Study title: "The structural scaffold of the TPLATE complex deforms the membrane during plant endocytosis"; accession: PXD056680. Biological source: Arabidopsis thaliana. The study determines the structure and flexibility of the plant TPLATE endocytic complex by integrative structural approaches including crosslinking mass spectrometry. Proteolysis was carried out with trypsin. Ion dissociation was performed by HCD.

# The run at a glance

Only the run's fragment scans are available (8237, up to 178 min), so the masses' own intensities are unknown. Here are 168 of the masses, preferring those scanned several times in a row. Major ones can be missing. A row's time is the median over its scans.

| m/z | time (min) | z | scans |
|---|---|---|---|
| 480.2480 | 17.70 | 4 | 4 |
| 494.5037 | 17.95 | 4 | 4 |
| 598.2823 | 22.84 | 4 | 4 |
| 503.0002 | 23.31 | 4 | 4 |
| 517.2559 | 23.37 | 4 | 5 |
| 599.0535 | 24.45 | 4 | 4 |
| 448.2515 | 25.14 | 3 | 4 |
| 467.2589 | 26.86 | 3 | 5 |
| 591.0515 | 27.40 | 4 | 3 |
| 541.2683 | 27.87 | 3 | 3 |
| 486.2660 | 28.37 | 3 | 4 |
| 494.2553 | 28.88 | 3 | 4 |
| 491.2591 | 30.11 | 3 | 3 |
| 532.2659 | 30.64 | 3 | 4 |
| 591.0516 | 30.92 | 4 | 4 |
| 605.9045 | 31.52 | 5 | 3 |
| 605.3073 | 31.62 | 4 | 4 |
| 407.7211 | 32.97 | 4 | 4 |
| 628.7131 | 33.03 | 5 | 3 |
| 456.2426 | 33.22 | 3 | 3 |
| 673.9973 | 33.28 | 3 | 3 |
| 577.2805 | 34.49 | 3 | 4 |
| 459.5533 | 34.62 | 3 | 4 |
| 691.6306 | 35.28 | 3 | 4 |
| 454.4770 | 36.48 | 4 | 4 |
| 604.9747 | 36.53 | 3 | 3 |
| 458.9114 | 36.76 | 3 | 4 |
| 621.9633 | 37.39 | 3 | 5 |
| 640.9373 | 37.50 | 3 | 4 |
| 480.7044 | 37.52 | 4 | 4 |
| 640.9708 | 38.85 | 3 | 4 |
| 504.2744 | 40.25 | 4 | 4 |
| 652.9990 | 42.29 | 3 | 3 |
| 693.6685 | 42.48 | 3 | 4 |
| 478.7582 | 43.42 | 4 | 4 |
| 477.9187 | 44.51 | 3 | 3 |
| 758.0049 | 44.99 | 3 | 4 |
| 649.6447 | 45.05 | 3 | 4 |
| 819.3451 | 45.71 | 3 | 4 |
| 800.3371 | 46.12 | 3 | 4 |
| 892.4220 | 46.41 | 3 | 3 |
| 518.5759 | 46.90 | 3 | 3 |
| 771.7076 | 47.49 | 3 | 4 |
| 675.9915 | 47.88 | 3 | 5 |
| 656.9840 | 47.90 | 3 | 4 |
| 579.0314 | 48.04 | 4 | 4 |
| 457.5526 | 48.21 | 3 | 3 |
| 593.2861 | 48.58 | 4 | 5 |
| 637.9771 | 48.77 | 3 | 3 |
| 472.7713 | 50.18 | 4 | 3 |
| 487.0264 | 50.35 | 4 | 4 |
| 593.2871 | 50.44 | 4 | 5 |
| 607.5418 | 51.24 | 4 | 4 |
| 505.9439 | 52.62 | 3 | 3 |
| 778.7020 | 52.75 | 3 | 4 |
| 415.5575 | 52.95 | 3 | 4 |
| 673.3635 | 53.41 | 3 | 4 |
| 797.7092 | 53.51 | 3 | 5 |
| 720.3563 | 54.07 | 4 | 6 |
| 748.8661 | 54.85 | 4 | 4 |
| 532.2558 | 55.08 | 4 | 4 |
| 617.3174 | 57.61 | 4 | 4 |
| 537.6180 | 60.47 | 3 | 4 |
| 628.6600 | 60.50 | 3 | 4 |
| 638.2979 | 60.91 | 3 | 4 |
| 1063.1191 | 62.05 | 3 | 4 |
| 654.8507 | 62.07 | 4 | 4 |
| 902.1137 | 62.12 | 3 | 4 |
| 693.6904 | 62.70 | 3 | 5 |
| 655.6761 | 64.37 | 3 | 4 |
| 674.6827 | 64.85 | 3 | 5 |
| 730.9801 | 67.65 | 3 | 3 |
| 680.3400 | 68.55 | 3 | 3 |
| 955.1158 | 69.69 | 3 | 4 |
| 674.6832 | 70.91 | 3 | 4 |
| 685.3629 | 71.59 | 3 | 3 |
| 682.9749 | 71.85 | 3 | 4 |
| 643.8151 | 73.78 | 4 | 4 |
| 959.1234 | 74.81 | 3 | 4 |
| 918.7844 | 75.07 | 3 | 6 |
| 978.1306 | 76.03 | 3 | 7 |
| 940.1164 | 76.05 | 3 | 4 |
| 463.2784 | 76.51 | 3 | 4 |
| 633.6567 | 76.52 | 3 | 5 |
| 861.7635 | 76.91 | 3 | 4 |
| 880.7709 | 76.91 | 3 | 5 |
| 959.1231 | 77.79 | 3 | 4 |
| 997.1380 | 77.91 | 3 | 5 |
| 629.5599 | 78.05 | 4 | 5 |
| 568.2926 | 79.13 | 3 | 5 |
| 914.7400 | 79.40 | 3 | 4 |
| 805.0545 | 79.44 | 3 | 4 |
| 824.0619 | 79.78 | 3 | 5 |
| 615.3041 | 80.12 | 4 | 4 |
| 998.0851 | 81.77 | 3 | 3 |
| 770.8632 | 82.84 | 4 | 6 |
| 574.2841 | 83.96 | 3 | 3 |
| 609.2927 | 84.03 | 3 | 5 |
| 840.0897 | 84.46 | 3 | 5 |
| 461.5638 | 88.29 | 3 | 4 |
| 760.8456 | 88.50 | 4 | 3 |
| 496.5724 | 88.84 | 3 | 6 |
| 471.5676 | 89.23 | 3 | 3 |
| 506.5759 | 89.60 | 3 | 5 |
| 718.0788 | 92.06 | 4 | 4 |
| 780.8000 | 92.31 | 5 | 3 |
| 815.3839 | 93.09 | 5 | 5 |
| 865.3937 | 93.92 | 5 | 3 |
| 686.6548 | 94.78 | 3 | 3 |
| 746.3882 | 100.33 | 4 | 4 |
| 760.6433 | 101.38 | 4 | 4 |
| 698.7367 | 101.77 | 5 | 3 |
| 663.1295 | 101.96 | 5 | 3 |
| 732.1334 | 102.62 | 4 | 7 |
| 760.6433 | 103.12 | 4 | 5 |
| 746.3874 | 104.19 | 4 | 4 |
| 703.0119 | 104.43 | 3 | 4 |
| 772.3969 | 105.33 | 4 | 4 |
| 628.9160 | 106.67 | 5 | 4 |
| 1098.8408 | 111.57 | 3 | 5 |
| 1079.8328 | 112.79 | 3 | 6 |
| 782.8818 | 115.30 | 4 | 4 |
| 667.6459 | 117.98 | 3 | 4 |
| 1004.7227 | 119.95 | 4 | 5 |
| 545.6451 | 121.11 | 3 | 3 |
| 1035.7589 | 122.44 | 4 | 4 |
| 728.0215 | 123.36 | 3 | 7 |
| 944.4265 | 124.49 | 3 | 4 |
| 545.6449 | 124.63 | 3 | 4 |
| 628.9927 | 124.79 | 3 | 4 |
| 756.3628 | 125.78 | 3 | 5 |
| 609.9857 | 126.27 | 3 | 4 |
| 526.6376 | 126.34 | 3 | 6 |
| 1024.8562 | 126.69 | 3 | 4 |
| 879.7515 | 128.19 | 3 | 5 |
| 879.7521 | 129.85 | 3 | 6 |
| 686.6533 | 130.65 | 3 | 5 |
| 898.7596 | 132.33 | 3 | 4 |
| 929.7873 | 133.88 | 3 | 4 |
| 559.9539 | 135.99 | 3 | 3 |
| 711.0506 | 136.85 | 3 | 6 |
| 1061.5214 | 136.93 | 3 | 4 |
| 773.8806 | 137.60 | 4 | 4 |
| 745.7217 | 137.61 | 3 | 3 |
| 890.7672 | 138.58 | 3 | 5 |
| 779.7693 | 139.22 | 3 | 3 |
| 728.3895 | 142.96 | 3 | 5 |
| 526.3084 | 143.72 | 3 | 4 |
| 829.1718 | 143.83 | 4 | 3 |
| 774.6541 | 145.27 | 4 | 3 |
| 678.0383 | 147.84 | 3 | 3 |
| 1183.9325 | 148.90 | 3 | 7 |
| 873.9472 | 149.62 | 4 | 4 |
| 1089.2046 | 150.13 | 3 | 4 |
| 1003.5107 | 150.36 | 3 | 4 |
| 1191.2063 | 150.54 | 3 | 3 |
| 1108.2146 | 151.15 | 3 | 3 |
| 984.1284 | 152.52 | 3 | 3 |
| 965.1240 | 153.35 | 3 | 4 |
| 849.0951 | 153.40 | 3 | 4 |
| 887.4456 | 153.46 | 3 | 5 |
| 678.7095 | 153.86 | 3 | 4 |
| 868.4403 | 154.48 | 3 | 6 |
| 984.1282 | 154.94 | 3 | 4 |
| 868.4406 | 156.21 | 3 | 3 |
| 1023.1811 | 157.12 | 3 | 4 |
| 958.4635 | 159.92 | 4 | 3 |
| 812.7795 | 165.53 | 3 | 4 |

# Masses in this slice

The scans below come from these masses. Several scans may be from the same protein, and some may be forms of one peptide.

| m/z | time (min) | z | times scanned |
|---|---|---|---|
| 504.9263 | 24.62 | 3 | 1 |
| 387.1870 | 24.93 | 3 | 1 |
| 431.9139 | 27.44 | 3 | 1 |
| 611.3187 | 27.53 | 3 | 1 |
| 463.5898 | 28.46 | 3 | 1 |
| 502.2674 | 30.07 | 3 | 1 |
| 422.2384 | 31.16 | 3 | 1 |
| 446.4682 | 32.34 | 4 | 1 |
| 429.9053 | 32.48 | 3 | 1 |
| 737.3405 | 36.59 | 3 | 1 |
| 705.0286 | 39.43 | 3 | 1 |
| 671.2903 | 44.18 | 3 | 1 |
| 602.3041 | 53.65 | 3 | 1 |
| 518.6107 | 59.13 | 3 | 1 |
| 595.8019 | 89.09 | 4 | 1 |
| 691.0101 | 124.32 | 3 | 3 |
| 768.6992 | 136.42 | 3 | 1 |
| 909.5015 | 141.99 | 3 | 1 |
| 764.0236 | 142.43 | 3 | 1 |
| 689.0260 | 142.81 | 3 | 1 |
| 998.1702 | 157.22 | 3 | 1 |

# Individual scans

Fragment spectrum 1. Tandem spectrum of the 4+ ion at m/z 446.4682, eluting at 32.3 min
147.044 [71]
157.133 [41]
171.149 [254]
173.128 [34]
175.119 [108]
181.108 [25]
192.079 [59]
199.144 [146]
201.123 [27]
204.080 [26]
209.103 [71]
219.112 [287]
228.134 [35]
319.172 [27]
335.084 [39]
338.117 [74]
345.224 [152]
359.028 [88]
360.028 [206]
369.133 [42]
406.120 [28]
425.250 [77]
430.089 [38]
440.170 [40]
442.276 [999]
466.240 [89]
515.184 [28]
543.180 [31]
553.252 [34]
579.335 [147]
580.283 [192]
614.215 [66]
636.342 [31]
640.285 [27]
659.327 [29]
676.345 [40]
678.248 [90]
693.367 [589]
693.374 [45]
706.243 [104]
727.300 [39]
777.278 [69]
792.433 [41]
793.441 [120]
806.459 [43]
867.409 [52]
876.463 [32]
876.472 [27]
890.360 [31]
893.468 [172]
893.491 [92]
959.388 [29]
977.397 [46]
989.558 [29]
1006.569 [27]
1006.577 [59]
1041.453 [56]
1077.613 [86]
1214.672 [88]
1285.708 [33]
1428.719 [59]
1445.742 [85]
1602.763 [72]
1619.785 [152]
First choice: (carb)-YMC(cam)AHAISLNHPGIR, 80%
Peak assignments:
173.128	int. IS-CO
175.119	y1
181.108	int. AH-CO
201.123	int. IS
209.103	int. AH
228.134	int. LN
338.117	b2
345.224	y3
369.133	int. C(cam)AH
425.250	y4-NH3
440.170	int. C(cam)AHA
442.276	y4
579.335	y5
676.345	y6-NH3
678.248	a5
693.374	y6
706.243	b5
777.278	b6
806.459	y7
876.472	y8-NH3
890.360	b7
893.491	y8
959.388	b8-H2O
977.397	b8
989.558	y9-NH3
1006.577	y9
1077.613	y10
1214.672	y11
1285.708	y12
1428.719	y13-NH3
1445.742	y13

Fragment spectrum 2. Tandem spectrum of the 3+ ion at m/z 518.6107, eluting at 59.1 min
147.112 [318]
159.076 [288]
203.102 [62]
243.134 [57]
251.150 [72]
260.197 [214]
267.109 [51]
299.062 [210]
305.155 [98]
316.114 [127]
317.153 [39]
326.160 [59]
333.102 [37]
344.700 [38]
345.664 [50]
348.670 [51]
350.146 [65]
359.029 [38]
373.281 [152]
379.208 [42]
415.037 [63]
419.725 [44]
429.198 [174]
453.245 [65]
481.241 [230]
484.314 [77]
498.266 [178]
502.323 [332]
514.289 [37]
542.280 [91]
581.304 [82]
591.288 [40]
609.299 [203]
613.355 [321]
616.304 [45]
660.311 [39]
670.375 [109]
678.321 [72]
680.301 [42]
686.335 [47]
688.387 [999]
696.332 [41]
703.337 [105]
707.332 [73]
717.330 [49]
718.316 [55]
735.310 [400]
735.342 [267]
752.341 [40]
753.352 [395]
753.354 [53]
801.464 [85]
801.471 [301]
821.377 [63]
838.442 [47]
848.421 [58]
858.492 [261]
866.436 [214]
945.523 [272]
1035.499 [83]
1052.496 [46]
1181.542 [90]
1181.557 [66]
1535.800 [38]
First choice: TEHIQSGLE(cam)ELIK, 90%
Peak assignments:
147.112	y1
203.102	a2
243.134	int. EL
251.150	int. HI
260.197	y2
267.109	int. EH
305.155	b5^2
316.114	int. E(cam)E
344.700	y5^2
348.670	b6^2
350.146	b3-H2O
373.281	y3
379.208	int. HIQ
429.198	int. LE(cam)E
453.245	a4
481.241	b4
484.314	y4-H2O
502.323	y4
542.280	int. LE(cam)EL
581.304	a5
591.288	b5-H2O
609.299	b5
670.375	y5-H2O
678.321	b6-H2O
688.387	y5
696.332	b6
735.342	b7-H2O
753.352	b7
801.471	y6
838.442	a8
848.421	b8-H2O
858.492	y7
866.436	b8
945.523	y8
1052.496	b9
1181.542	b10

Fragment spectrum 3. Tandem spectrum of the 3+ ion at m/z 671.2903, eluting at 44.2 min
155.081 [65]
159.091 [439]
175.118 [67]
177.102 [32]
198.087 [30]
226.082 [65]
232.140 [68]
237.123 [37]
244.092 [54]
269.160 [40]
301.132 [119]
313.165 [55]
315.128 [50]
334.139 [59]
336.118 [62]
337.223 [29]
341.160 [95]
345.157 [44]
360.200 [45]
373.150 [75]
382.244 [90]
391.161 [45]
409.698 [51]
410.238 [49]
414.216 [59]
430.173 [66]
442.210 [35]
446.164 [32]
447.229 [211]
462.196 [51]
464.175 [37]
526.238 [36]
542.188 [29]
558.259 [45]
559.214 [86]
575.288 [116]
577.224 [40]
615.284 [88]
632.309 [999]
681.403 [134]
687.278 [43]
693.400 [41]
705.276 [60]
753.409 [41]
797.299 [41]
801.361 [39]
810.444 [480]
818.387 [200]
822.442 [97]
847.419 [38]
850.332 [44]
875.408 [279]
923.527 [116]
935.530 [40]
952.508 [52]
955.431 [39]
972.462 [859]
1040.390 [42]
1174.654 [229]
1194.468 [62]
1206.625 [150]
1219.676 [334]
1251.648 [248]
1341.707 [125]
First choice: ENFGEQYGDPGWGQSQGR, 99%
Peak assignments:
155.081	int. PG
159.091	imm(W)
175.118	y1
226.082	b2-H2O
232.140	y2
244.092	b2
315.128	int. GEQ
334.139	int. FGE
336.118	int. YGD
341.160	int. PGW
360.200	y3
373.150	b3-H2O
391.161	b3
409.698	y7^2
430.173	b4-H2O
447.229	y4
462.196	int. FGEQ
464.175	int. QYGD
526.238	int. PGWGQ
558.259	y5-NH3
559.214	b5-H2O
575.288	y5
577.224	b5
615.284	y6-NH3
632.309	y6
705.276	b6
801.361	y7-NH3
818.387	y7
850.332	b7-H2O
875.408	y8
955.431	y9-NH3
972.462	y9
1040.390	b9
1194.468	b11

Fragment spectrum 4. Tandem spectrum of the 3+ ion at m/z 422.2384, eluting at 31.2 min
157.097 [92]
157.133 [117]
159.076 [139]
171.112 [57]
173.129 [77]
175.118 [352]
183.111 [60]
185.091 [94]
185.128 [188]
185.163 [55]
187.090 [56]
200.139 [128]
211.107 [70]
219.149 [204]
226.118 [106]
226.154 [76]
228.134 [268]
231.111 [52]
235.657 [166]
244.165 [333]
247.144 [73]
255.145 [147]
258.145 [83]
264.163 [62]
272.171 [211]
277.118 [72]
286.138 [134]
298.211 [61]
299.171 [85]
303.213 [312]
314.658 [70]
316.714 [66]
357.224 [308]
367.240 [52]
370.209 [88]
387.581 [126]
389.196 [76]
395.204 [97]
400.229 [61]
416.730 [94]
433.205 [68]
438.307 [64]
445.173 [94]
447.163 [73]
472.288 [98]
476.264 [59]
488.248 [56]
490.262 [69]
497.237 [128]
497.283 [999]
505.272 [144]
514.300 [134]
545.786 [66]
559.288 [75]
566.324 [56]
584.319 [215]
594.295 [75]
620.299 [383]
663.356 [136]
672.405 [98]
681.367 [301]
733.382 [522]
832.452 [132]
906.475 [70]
First choice: INLAATPSPQPR, 99%
Peak assignments:
175.118	y1
200.139	a2
211.107	b2-NH3
228.134	b2
255.145	y2-NH3
272.171	y2
286.138	int. TPS
299.171	int. NLA
370.209	int. NLAA
400.229	y3
497.283	y4
566.324	b6-H2O
584.319	y5
663.356	y6-H2O
681.367	y6
906.475	y9-H2O

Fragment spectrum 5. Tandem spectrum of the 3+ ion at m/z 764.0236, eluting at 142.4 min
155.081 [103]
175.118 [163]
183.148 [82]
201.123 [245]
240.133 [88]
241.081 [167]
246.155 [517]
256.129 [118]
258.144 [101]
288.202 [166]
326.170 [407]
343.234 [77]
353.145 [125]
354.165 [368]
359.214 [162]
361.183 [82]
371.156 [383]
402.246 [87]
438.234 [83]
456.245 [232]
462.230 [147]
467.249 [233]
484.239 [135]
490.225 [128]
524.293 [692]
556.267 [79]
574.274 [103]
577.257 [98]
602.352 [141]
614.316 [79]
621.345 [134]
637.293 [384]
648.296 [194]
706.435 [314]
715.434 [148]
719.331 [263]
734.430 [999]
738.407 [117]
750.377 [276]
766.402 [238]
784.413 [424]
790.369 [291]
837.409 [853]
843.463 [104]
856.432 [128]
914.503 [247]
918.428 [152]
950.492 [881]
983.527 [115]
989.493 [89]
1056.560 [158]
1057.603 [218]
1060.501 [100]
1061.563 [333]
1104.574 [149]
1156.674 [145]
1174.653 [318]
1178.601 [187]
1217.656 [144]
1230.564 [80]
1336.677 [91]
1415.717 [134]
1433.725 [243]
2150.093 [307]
First choice: no reliable match

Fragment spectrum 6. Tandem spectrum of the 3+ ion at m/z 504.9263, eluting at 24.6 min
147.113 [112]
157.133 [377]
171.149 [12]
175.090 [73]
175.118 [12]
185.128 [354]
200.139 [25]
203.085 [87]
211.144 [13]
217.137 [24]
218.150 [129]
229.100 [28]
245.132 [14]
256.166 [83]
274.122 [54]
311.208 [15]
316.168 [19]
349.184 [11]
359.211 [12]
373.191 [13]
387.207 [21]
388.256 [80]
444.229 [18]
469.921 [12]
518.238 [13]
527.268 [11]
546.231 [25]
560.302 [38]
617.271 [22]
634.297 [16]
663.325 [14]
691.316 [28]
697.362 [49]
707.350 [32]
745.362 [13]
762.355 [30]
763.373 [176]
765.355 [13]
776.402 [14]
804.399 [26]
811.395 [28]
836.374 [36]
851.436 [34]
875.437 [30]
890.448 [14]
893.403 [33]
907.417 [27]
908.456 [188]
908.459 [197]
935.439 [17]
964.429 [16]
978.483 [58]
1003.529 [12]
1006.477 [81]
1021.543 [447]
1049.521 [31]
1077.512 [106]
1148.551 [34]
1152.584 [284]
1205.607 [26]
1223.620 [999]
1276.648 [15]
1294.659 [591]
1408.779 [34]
First choice: no reliable match

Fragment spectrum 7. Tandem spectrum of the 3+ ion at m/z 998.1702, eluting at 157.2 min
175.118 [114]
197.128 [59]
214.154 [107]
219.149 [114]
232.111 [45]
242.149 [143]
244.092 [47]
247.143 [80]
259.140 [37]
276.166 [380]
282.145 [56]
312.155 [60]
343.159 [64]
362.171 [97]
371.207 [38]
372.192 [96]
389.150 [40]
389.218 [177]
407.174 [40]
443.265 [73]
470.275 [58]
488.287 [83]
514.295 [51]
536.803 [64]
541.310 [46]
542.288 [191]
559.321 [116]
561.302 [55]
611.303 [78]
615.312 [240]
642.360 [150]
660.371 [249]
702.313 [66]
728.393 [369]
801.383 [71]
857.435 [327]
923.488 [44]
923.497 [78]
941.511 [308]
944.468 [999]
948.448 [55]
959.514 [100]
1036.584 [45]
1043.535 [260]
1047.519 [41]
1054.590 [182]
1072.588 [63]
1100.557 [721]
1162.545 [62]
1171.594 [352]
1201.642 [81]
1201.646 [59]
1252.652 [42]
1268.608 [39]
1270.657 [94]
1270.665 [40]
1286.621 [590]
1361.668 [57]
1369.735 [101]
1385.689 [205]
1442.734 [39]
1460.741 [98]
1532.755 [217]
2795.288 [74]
First choice: QLFVATPTTIEC(cam)VFVDAGVSEID(-h2o)IETR, 80% / QLFVATPTTIEC(cam)VFVDAGVSEIDIE(-h2o)TR, 10%
The fragments leave the site open.
Peak assignments (top candidate):
175.118	y1
214.154	a2
219.149	int. FV-CO
242.149	b2
244.092	int. DAG
247.143	int. FV
259.140	y2-NH3
276.166	y2
343.159	int. VDAG
362.171	int. FVD
371.207	b3-H2O
372.192	b3-NH3
389.150	int. EC(cam)V
389.218	b3
407.174	int. C(cam)VF
470.275	b4-H2O
488.287	b4
541.310	b5-H2O
559.321	b5
615.312	y5
642.360	b6-H2O
660.371	b6
702.313	int. PTTIEC(cam)
728.393	y6
857.435	y7
941.511	b9-H2O
944.468	y8
959.514	b9
1043.535	y9
1054.590	b10-H2O
1100.557	y10
1171.594	y11
1201.646	b11
1268.608	y12-H2O
1286.621	y12
1361.668	b12
1385.689	y13
1442.734	b13-H2O
1460.741	b13
1532.755	y14

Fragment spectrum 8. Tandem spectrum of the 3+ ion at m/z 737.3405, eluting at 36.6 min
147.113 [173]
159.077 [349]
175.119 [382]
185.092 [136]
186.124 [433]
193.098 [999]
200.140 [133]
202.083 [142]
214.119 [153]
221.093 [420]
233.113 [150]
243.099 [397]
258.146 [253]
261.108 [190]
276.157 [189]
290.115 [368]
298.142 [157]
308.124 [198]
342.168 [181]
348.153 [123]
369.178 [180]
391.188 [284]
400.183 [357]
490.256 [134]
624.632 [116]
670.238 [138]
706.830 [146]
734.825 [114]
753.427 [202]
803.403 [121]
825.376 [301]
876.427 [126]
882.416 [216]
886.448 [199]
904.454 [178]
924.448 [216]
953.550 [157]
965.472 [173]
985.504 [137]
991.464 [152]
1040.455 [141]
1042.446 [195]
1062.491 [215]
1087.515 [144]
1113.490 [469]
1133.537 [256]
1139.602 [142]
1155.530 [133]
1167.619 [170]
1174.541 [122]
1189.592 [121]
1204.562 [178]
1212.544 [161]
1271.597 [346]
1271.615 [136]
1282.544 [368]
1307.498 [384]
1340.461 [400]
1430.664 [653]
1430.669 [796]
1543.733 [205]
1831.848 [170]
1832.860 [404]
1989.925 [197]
First choice: GYSASSNLPEAAADEEKVDEK, 99%
Peak assignments:
147.113	y1
193.098	a2
214.119	int. AAA
221.093	b2
258.146	y2-H2O
276.157	y2
290.115	b3-H2O
298.142	int. PEA
308.124	b3
369.178	int. PEAA
391.188	y3
490.256	y4
706.830	y13-H2O^2
876.427	y7
991.464	y8
1062.491	y9
1133.537	y10
1204.562	y11
1430.664	y13
1543.733	y14
1831.848	y17
1989.925	y19

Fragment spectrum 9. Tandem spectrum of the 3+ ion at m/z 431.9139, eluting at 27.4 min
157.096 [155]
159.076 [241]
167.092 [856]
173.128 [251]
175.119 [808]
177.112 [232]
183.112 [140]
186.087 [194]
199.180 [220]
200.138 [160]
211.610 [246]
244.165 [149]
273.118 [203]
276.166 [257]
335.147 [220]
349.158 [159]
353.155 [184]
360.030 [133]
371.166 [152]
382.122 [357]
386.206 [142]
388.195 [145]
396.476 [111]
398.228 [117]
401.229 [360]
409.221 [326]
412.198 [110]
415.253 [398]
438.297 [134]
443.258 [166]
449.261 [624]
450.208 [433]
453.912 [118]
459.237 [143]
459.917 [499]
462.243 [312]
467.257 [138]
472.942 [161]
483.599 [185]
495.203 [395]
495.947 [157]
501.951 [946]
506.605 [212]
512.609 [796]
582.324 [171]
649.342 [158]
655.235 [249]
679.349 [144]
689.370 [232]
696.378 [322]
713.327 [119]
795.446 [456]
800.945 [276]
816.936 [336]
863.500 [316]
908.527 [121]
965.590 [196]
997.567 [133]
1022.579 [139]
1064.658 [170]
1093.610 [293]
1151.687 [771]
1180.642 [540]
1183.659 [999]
First choice: LSANIVNH(cam)QLK, 70%
Peak assignments:
173.128	a2
183.112	b2-H2O
244.165	a3
386.206	b4
398.228	y6^2
679.349	y5-NH3
696.378	y5
795.446	y6
908.527	y7
1022.579	y8
1093.610	y9
1180.642	y10

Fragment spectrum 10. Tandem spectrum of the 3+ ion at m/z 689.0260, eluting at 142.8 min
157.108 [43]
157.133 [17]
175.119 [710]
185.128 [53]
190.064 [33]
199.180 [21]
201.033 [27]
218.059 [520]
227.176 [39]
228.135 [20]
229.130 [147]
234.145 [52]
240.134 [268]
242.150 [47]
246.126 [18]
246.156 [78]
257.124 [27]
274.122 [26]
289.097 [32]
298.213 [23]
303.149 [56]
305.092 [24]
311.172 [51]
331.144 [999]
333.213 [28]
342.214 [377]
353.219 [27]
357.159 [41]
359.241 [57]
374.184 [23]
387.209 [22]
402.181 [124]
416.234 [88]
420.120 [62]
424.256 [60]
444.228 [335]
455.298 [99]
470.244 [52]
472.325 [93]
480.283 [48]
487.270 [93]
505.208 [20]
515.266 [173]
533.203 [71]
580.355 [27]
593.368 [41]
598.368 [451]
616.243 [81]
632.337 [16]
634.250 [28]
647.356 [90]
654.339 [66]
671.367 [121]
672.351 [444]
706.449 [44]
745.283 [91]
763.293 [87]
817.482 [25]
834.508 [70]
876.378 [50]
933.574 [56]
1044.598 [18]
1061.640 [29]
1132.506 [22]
First choice: (cam)-C(cam)SDLTELQQVQILFVSK, 90%
Peak assignments:
190.064	a1
218.059	b1
234.145	y2
305.092	b2
333.213	y3
420.120	b3
480.283	y4
505.208	a4
533.203	b4
593.368	y5
616.243	b5-H2O
634.250	b5
706.449	y6
745.283	b6-H2O
763.293	b6
817.482	y7-NH3
834.508	y7
876.378	b7
933.574	y8
1061.640	y9

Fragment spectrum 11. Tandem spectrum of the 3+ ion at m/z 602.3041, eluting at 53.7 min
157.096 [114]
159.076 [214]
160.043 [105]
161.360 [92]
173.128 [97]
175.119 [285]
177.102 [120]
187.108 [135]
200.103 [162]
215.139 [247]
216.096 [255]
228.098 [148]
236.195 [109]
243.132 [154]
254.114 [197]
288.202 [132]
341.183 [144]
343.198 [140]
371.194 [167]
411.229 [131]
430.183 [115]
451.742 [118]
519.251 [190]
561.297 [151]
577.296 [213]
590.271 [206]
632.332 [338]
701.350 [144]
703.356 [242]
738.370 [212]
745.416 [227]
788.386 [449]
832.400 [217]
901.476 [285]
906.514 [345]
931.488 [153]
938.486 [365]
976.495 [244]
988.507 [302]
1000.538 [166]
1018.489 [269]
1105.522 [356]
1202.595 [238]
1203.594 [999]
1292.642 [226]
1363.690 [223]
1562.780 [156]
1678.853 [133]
First choice: ELAQAYEVLSDPE(cam)KR, 20% / ELAQAYEVLSD(cam)PEKR, 15%
The fragments leave the site open.
Peak assignments (top candidate):
175.119	y1
215.139	a2
243.132	b2
701.350	y5
788.386	y6
901.476	y7
1000.538	y8
1292.642	y10
1363.690	y11
1562.780	y13

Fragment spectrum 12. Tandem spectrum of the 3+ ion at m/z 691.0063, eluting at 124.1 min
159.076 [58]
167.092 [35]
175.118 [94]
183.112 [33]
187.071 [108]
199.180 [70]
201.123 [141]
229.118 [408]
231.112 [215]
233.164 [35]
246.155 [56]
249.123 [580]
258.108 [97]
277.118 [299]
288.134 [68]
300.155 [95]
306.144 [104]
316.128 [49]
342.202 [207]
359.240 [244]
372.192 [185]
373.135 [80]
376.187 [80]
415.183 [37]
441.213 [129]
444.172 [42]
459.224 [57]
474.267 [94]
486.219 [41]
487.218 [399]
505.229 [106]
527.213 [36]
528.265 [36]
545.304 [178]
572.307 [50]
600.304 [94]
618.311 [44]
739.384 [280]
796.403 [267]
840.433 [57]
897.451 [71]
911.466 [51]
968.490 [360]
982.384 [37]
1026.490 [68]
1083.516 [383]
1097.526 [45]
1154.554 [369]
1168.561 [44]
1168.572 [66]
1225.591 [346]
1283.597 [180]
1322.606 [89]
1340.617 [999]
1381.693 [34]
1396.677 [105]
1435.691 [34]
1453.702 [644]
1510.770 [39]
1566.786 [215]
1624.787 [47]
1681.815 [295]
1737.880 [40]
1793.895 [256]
First choice: EFLDLIDAADATGH(cam)ADIAR, 75%
Peak assignments:
159.076	int. TG
175.118	y1
187.071	int. DA
201.123	int. LD-CO
229.118	int. LD
246.155	y2
249.123	a2
258.108	int. DAA
277.118	b2
300.155	int. IDA
342.202	int. LDL
359.240	y3
372.192	b3-H2O
373.135	int. DAAD
376.187	int. FLD
474.267	y4
487.218	b4-H2O
505.229	b4
545.304	y5
600.304	b5-H2O
618.311	b5
739.384	y6
796.403	y7
897.451	y8
968.490	y9
1083.516	y10
1154.554	y11
1225.591	y12
1322.606	y13-H2O
1340.617	y13
1435.691	y14-H2O
1453.702	y14
1566.786	y15
1681.815	y16

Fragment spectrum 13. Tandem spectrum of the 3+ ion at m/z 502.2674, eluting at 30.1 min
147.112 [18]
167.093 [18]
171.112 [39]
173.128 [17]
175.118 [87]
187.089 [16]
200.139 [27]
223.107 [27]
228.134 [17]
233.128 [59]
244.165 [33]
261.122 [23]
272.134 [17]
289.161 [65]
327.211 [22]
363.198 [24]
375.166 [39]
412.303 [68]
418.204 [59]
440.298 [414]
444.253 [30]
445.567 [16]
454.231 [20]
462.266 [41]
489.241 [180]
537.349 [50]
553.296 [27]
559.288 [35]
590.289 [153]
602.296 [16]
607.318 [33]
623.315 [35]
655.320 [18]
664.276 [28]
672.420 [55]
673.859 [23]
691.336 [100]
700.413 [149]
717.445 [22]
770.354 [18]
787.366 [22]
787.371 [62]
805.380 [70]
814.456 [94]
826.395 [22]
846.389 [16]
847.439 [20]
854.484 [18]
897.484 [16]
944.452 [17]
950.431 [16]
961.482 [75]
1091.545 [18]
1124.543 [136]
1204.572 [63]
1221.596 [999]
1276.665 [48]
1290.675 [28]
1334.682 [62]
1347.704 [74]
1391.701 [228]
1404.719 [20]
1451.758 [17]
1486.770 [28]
First choice: LGLPYNTTAENRR, 98%
Peak assignments:
171.112	b2
175.118	y1
233.128	int. PY-CO
261.122	int. PY
375.166	int. PYN
445.567	y11^3
602.296	y10-H2O^2
847.439	y7
944.452	y8-NH3
961.482	y8
1124.543	y9
1204.572	y10-NH3
1221.596	y10
1334.682	y11
1391.701	y12

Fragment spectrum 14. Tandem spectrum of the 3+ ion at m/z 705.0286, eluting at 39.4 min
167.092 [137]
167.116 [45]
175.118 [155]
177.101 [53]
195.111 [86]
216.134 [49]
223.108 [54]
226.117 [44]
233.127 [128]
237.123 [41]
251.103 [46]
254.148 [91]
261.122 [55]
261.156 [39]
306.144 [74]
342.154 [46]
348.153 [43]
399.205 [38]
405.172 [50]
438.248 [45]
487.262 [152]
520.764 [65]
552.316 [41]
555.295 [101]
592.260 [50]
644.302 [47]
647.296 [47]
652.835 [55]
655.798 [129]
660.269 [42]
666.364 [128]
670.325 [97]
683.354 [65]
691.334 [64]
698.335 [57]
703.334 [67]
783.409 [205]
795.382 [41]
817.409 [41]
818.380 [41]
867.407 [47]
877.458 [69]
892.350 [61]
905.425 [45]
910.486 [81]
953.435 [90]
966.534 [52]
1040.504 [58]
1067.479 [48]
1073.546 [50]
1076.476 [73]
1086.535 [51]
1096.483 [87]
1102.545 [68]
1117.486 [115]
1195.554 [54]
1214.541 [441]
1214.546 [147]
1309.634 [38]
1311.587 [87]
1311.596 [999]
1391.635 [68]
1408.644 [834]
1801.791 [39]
First choice: (cam)-RLPQNPNYYNLQGVSHR, 35%
Peak assignments:
175.118	y1
399.205	y3
520.764	b8^2
552.316	b4
555.295	y5
666.364	b5
683.354	y6
877.458	b7
910.486	y8
1073.546	y9

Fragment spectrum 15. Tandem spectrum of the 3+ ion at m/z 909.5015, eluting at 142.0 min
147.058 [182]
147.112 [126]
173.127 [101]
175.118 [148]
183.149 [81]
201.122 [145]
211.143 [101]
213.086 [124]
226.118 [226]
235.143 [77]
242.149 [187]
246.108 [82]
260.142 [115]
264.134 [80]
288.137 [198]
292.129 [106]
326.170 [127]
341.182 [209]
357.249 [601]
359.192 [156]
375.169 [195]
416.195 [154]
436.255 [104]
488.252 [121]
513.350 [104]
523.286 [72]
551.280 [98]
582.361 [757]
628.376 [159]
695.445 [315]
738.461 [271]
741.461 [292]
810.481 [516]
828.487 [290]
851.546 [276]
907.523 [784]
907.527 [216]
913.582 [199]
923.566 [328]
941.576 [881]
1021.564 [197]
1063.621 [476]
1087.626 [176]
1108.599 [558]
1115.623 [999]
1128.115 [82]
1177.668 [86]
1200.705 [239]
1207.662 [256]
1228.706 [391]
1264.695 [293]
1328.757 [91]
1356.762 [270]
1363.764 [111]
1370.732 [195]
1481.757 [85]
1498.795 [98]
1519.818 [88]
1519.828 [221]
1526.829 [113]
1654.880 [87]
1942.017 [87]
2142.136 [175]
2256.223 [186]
First choice: no peptide assigned

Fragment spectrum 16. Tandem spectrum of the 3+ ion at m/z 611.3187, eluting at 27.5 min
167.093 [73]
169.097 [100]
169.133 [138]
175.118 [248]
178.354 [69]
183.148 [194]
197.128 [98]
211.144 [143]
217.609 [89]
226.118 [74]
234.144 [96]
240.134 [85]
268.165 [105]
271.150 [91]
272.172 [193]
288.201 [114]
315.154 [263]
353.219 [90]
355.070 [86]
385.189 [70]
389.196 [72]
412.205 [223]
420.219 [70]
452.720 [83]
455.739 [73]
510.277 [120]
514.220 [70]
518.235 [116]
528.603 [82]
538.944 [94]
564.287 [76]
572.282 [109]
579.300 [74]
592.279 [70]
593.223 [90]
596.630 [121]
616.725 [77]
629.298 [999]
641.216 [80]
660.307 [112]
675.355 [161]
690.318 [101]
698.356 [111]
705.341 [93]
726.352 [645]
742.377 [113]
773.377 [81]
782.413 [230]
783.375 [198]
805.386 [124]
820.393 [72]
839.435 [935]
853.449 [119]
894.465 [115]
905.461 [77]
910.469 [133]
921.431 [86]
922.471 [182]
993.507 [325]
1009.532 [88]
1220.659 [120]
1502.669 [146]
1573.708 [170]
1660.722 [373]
First choice: NRPAASEPVAPLPAND(cam)R, 70%
Peak assignments:
169.097	int. PA
169.133	int. PV-CO
175.118	y1
183.148	int. PL-CO
197.128	int. PV
211.144	int. PL
240.134	int. PAA
268.165	int. PVA
271.150	b2
315.154	y5^2
412.205	b8^2
420.219	y7^2
455.739	y8^2
510.277	b5
579.300	b6-H2O
629.298	y5
698.356	a7
726.352	b7
742.377	y6
805.386	b8-H2O
839.435	y7
910.469	y8
922.471	b9
993.507	b10
1009.532	y9

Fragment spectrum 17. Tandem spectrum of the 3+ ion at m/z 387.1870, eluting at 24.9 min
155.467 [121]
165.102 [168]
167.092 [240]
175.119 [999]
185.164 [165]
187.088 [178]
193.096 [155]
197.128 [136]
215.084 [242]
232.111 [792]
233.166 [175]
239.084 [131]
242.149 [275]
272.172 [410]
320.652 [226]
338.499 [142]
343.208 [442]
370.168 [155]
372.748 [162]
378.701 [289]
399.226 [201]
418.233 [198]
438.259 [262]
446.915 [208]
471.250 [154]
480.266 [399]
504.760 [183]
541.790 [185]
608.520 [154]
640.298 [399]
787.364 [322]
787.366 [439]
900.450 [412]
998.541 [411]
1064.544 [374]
First choice: C(cam)VIFC(cam)HAPR, 99%
Peak assignments:
175.119	y1
232.111	a2
272.172	y2
320.652	y5^2
343.208	y3
480.266	y4
640.298	y5
787.366	y6
900.450	y7

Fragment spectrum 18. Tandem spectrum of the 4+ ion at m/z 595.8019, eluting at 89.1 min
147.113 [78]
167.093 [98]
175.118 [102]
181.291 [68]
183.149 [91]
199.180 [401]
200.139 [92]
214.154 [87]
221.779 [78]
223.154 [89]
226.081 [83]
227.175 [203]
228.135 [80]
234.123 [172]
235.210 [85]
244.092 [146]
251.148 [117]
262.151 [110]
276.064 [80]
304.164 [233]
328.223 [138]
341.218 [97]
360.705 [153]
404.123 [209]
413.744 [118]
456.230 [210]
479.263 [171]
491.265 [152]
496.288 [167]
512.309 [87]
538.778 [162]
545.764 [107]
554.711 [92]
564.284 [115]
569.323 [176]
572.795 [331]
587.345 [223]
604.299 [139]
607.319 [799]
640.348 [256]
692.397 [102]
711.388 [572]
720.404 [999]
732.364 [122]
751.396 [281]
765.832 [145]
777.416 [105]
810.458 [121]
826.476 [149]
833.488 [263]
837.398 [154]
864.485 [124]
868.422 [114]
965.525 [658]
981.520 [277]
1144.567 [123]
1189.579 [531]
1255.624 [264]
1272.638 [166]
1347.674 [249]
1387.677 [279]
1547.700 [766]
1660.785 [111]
First choice: HLEVQLLC(cam)DQYGNVAALH(cam)SR, 90%
Peak assignments:
175.118	y1
199.180	int. LL-CO
200.139	int. VQ-CO
223.154	a2
227.175	int. LL
228.135	int. VQ
244.092	int. DQ
251.148	b2
262.151	y2
276.064	int. C(cam)D
304.164	b5^2
341.218	int. VQL
360.705	b6^2
404.123	int. C(cam)DQ
456.230	y3
479.263	b4
491.265	y9^2
564.284	y10-NH3^2
572.795	y10^2
607.319	b5
640.348	y5
711.388	y6
720.404	b6
810.458	y7
833.488	b7
981.520	y9
1255.624	y11-NH3
1272.638	y11
1387.677	y12
1547.700	y13
1660.785	y14

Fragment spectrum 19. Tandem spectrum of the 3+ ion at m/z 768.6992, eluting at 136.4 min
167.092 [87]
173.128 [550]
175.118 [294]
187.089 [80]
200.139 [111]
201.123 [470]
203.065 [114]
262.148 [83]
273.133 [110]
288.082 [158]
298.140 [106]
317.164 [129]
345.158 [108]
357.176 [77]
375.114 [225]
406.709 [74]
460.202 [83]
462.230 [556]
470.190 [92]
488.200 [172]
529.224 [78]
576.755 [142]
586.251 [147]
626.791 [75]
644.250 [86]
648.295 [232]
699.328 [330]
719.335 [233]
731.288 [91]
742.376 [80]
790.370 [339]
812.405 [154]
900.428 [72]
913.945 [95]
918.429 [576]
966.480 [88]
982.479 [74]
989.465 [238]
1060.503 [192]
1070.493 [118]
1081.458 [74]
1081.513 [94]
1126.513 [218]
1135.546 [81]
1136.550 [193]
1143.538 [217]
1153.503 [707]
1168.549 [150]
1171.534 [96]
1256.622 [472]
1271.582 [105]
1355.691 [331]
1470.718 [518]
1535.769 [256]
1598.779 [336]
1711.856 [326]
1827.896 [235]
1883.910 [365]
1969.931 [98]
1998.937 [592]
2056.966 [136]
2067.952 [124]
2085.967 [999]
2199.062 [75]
First choice: not identified

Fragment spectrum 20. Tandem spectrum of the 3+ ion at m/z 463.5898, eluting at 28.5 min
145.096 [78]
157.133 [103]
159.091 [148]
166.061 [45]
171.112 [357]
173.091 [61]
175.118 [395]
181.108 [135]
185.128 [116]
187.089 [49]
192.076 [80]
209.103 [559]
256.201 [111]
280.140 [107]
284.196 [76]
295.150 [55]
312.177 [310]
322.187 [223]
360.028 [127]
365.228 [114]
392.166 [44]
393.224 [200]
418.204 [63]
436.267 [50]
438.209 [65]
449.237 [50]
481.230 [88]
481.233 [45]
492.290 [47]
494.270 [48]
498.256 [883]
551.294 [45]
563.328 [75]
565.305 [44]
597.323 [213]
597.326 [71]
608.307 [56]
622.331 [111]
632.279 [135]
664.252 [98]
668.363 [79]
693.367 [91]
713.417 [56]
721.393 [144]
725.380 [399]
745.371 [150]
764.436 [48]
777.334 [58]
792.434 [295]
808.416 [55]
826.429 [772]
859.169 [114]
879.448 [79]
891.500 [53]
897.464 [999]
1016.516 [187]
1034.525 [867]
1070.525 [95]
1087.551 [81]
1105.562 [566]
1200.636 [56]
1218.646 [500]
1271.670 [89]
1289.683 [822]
First choice: VAIAHATGAVWHR, 99%
Peak assignments:
145.096	int. AT-CO
157.133	int. AI-CO
159.091	imm(W)
171.112	b2
173.091	int. AT
175.118	y1
181.108	int. AH-CO
185.128	int. AI
209.103	int. AH
256.201	a3
280.140	int. AHA
284.196	b3
295.150	y2-NH3
312.177	y2
322.187	int. IAH
393.224	int. AIAH
449.237	y8^2
481.230	y3-NH3
492.290	b5
498.256	y3
563.328	b6
597.326	y4
668.363	y5
721.393	b8
725.380	y6
764.436	a9
792.434	b9
808.416	y7-H2O
826.429	y7
879.448	y8-H2O
891.500	b10
897.464	y8
1016.516	y9-H2O
1034.525	y9
1087.551	y10-H2O
1105.562	y10
1200.636	y11-H2O
1218.646	y11
1271.670	y12-H2O
1289.683	y12

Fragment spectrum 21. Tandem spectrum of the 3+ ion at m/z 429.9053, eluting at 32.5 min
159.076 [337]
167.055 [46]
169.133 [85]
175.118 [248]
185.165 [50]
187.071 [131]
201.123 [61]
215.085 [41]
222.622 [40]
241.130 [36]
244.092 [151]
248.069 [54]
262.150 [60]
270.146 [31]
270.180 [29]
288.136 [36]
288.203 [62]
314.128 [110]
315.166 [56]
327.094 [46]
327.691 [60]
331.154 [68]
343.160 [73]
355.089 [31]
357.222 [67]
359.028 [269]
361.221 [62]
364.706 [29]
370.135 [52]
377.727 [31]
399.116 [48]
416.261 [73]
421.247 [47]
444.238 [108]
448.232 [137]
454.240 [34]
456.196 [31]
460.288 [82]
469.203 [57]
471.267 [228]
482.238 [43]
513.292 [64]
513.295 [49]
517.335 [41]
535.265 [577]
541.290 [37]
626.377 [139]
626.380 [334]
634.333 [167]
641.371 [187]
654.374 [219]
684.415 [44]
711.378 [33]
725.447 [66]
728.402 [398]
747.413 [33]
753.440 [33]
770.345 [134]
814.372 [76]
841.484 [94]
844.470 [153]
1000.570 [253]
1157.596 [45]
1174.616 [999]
First choice: (carb)-LMRPLVSC(cam)LR, 75%
Peak assignments:
175.118	y1
222.622	b3^2
288.136	b2
288.203	y2
327.691	b5^2
444.238	b3
448.232	y3
513.295	a4
535.265	y4
541.290	b4
626.380	a5
634.333	y5
654.374	b5
725.447	a6
747.413	y6
753.440	b6
844.470	y7
1000.570	y8

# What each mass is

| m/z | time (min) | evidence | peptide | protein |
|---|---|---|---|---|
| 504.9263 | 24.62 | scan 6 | no label | - |
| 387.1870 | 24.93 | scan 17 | C(cam)VIFC(cam)HAPR | BRR2A (or a close relative) |
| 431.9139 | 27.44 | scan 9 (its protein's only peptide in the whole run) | LSANIVNH(cam)QLK (uncertain) | SWI3C, if the peptide is right (rests on one peptide) |
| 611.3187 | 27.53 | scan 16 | NRPAASEPVAPLPAND(cam)R (uncertain) | RH37, if the peptide is right |
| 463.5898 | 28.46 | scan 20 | VAIAHATGAVWHR | TWD40-2 |
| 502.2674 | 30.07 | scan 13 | LGLPYNTTAENRR | Uncharacterized protein (A0A5S9WZ03) |
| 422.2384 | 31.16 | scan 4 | INLAATPSPQPR | Calcium-binding EF hand family protein (A0A654ECX6) |
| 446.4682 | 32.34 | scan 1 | (carb)-YMC(cam)AHAISLNHPGIR (uncertain) | TWD40-2, if the peptide is right |
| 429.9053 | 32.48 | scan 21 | (carb)-LMRPLVSC(cam)LR (uncertain) | a variant or close relative of Uncharacterized protein (A0A5S9WZ03), if the peptide is right |
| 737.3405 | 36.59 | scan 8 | GYSASSNLPEAAADEEKVDEK | ATEH1 |
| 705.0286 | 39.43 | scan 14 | (cam)-RLPQNPNYYNLQGVSHR (only a guess) | BRR2A, if the peptide is right |
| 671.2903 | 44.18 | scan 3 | ENFGEQYGDPGWGQSQGR | Uncharacterized protein (A0A178V8C7) |
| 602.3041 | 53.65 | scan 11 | ELAQAYEVLSDPE(cam)KR (only a guess) | ATJ3 (or a close relative), if the peptide is right |
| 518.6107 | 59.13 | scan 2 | TEHIQSGLE(cam)ELIK | Calcium-binding EF hand family protein (A0A654ECX6) |
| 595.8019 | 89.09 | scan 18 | HLEVQLLC(cam)DQYGNVAALH(cam)SR | a variant or close relative of ACC2 |
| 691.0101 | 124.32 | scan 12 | EFLDLIDAADATGH(cam)ADIAR (uncertain) | TWD40-2, if the peptide is right |
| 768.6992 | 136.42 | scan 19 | no label | - |
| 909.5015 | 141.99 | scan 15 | no label | - |
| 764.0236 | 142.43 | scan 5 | no label | - |
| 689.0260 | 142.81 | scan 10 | (cam)-C(cam)SDLTELQQVQILFVSK | Regulator of Vps4 activity in the MVB pathway protein (A0A654EF48) |
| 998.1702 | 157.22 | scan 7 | QLFVATPTTIEC(cam)VFVDAGVSEID(-h2o)IETR (site uncertain) | TWD40-2 |

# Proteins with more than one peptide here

- Scans 2 and 4: 2 peptides of Calcium-binding EF hand family protein (AN1_LOCUS2300, A0A654ECX6). These scans cover residues 105-116 and 746-758 of its 1248 residues.
- Scans 7 and 20: 2 peptides of Transducin/WD40 repeat-like superfamily protein (TWD40-2, F4KIH8). These scans cover residues 720-732 and 734-760 of its 1377 residues. Scans 1 and 12 may belong here too.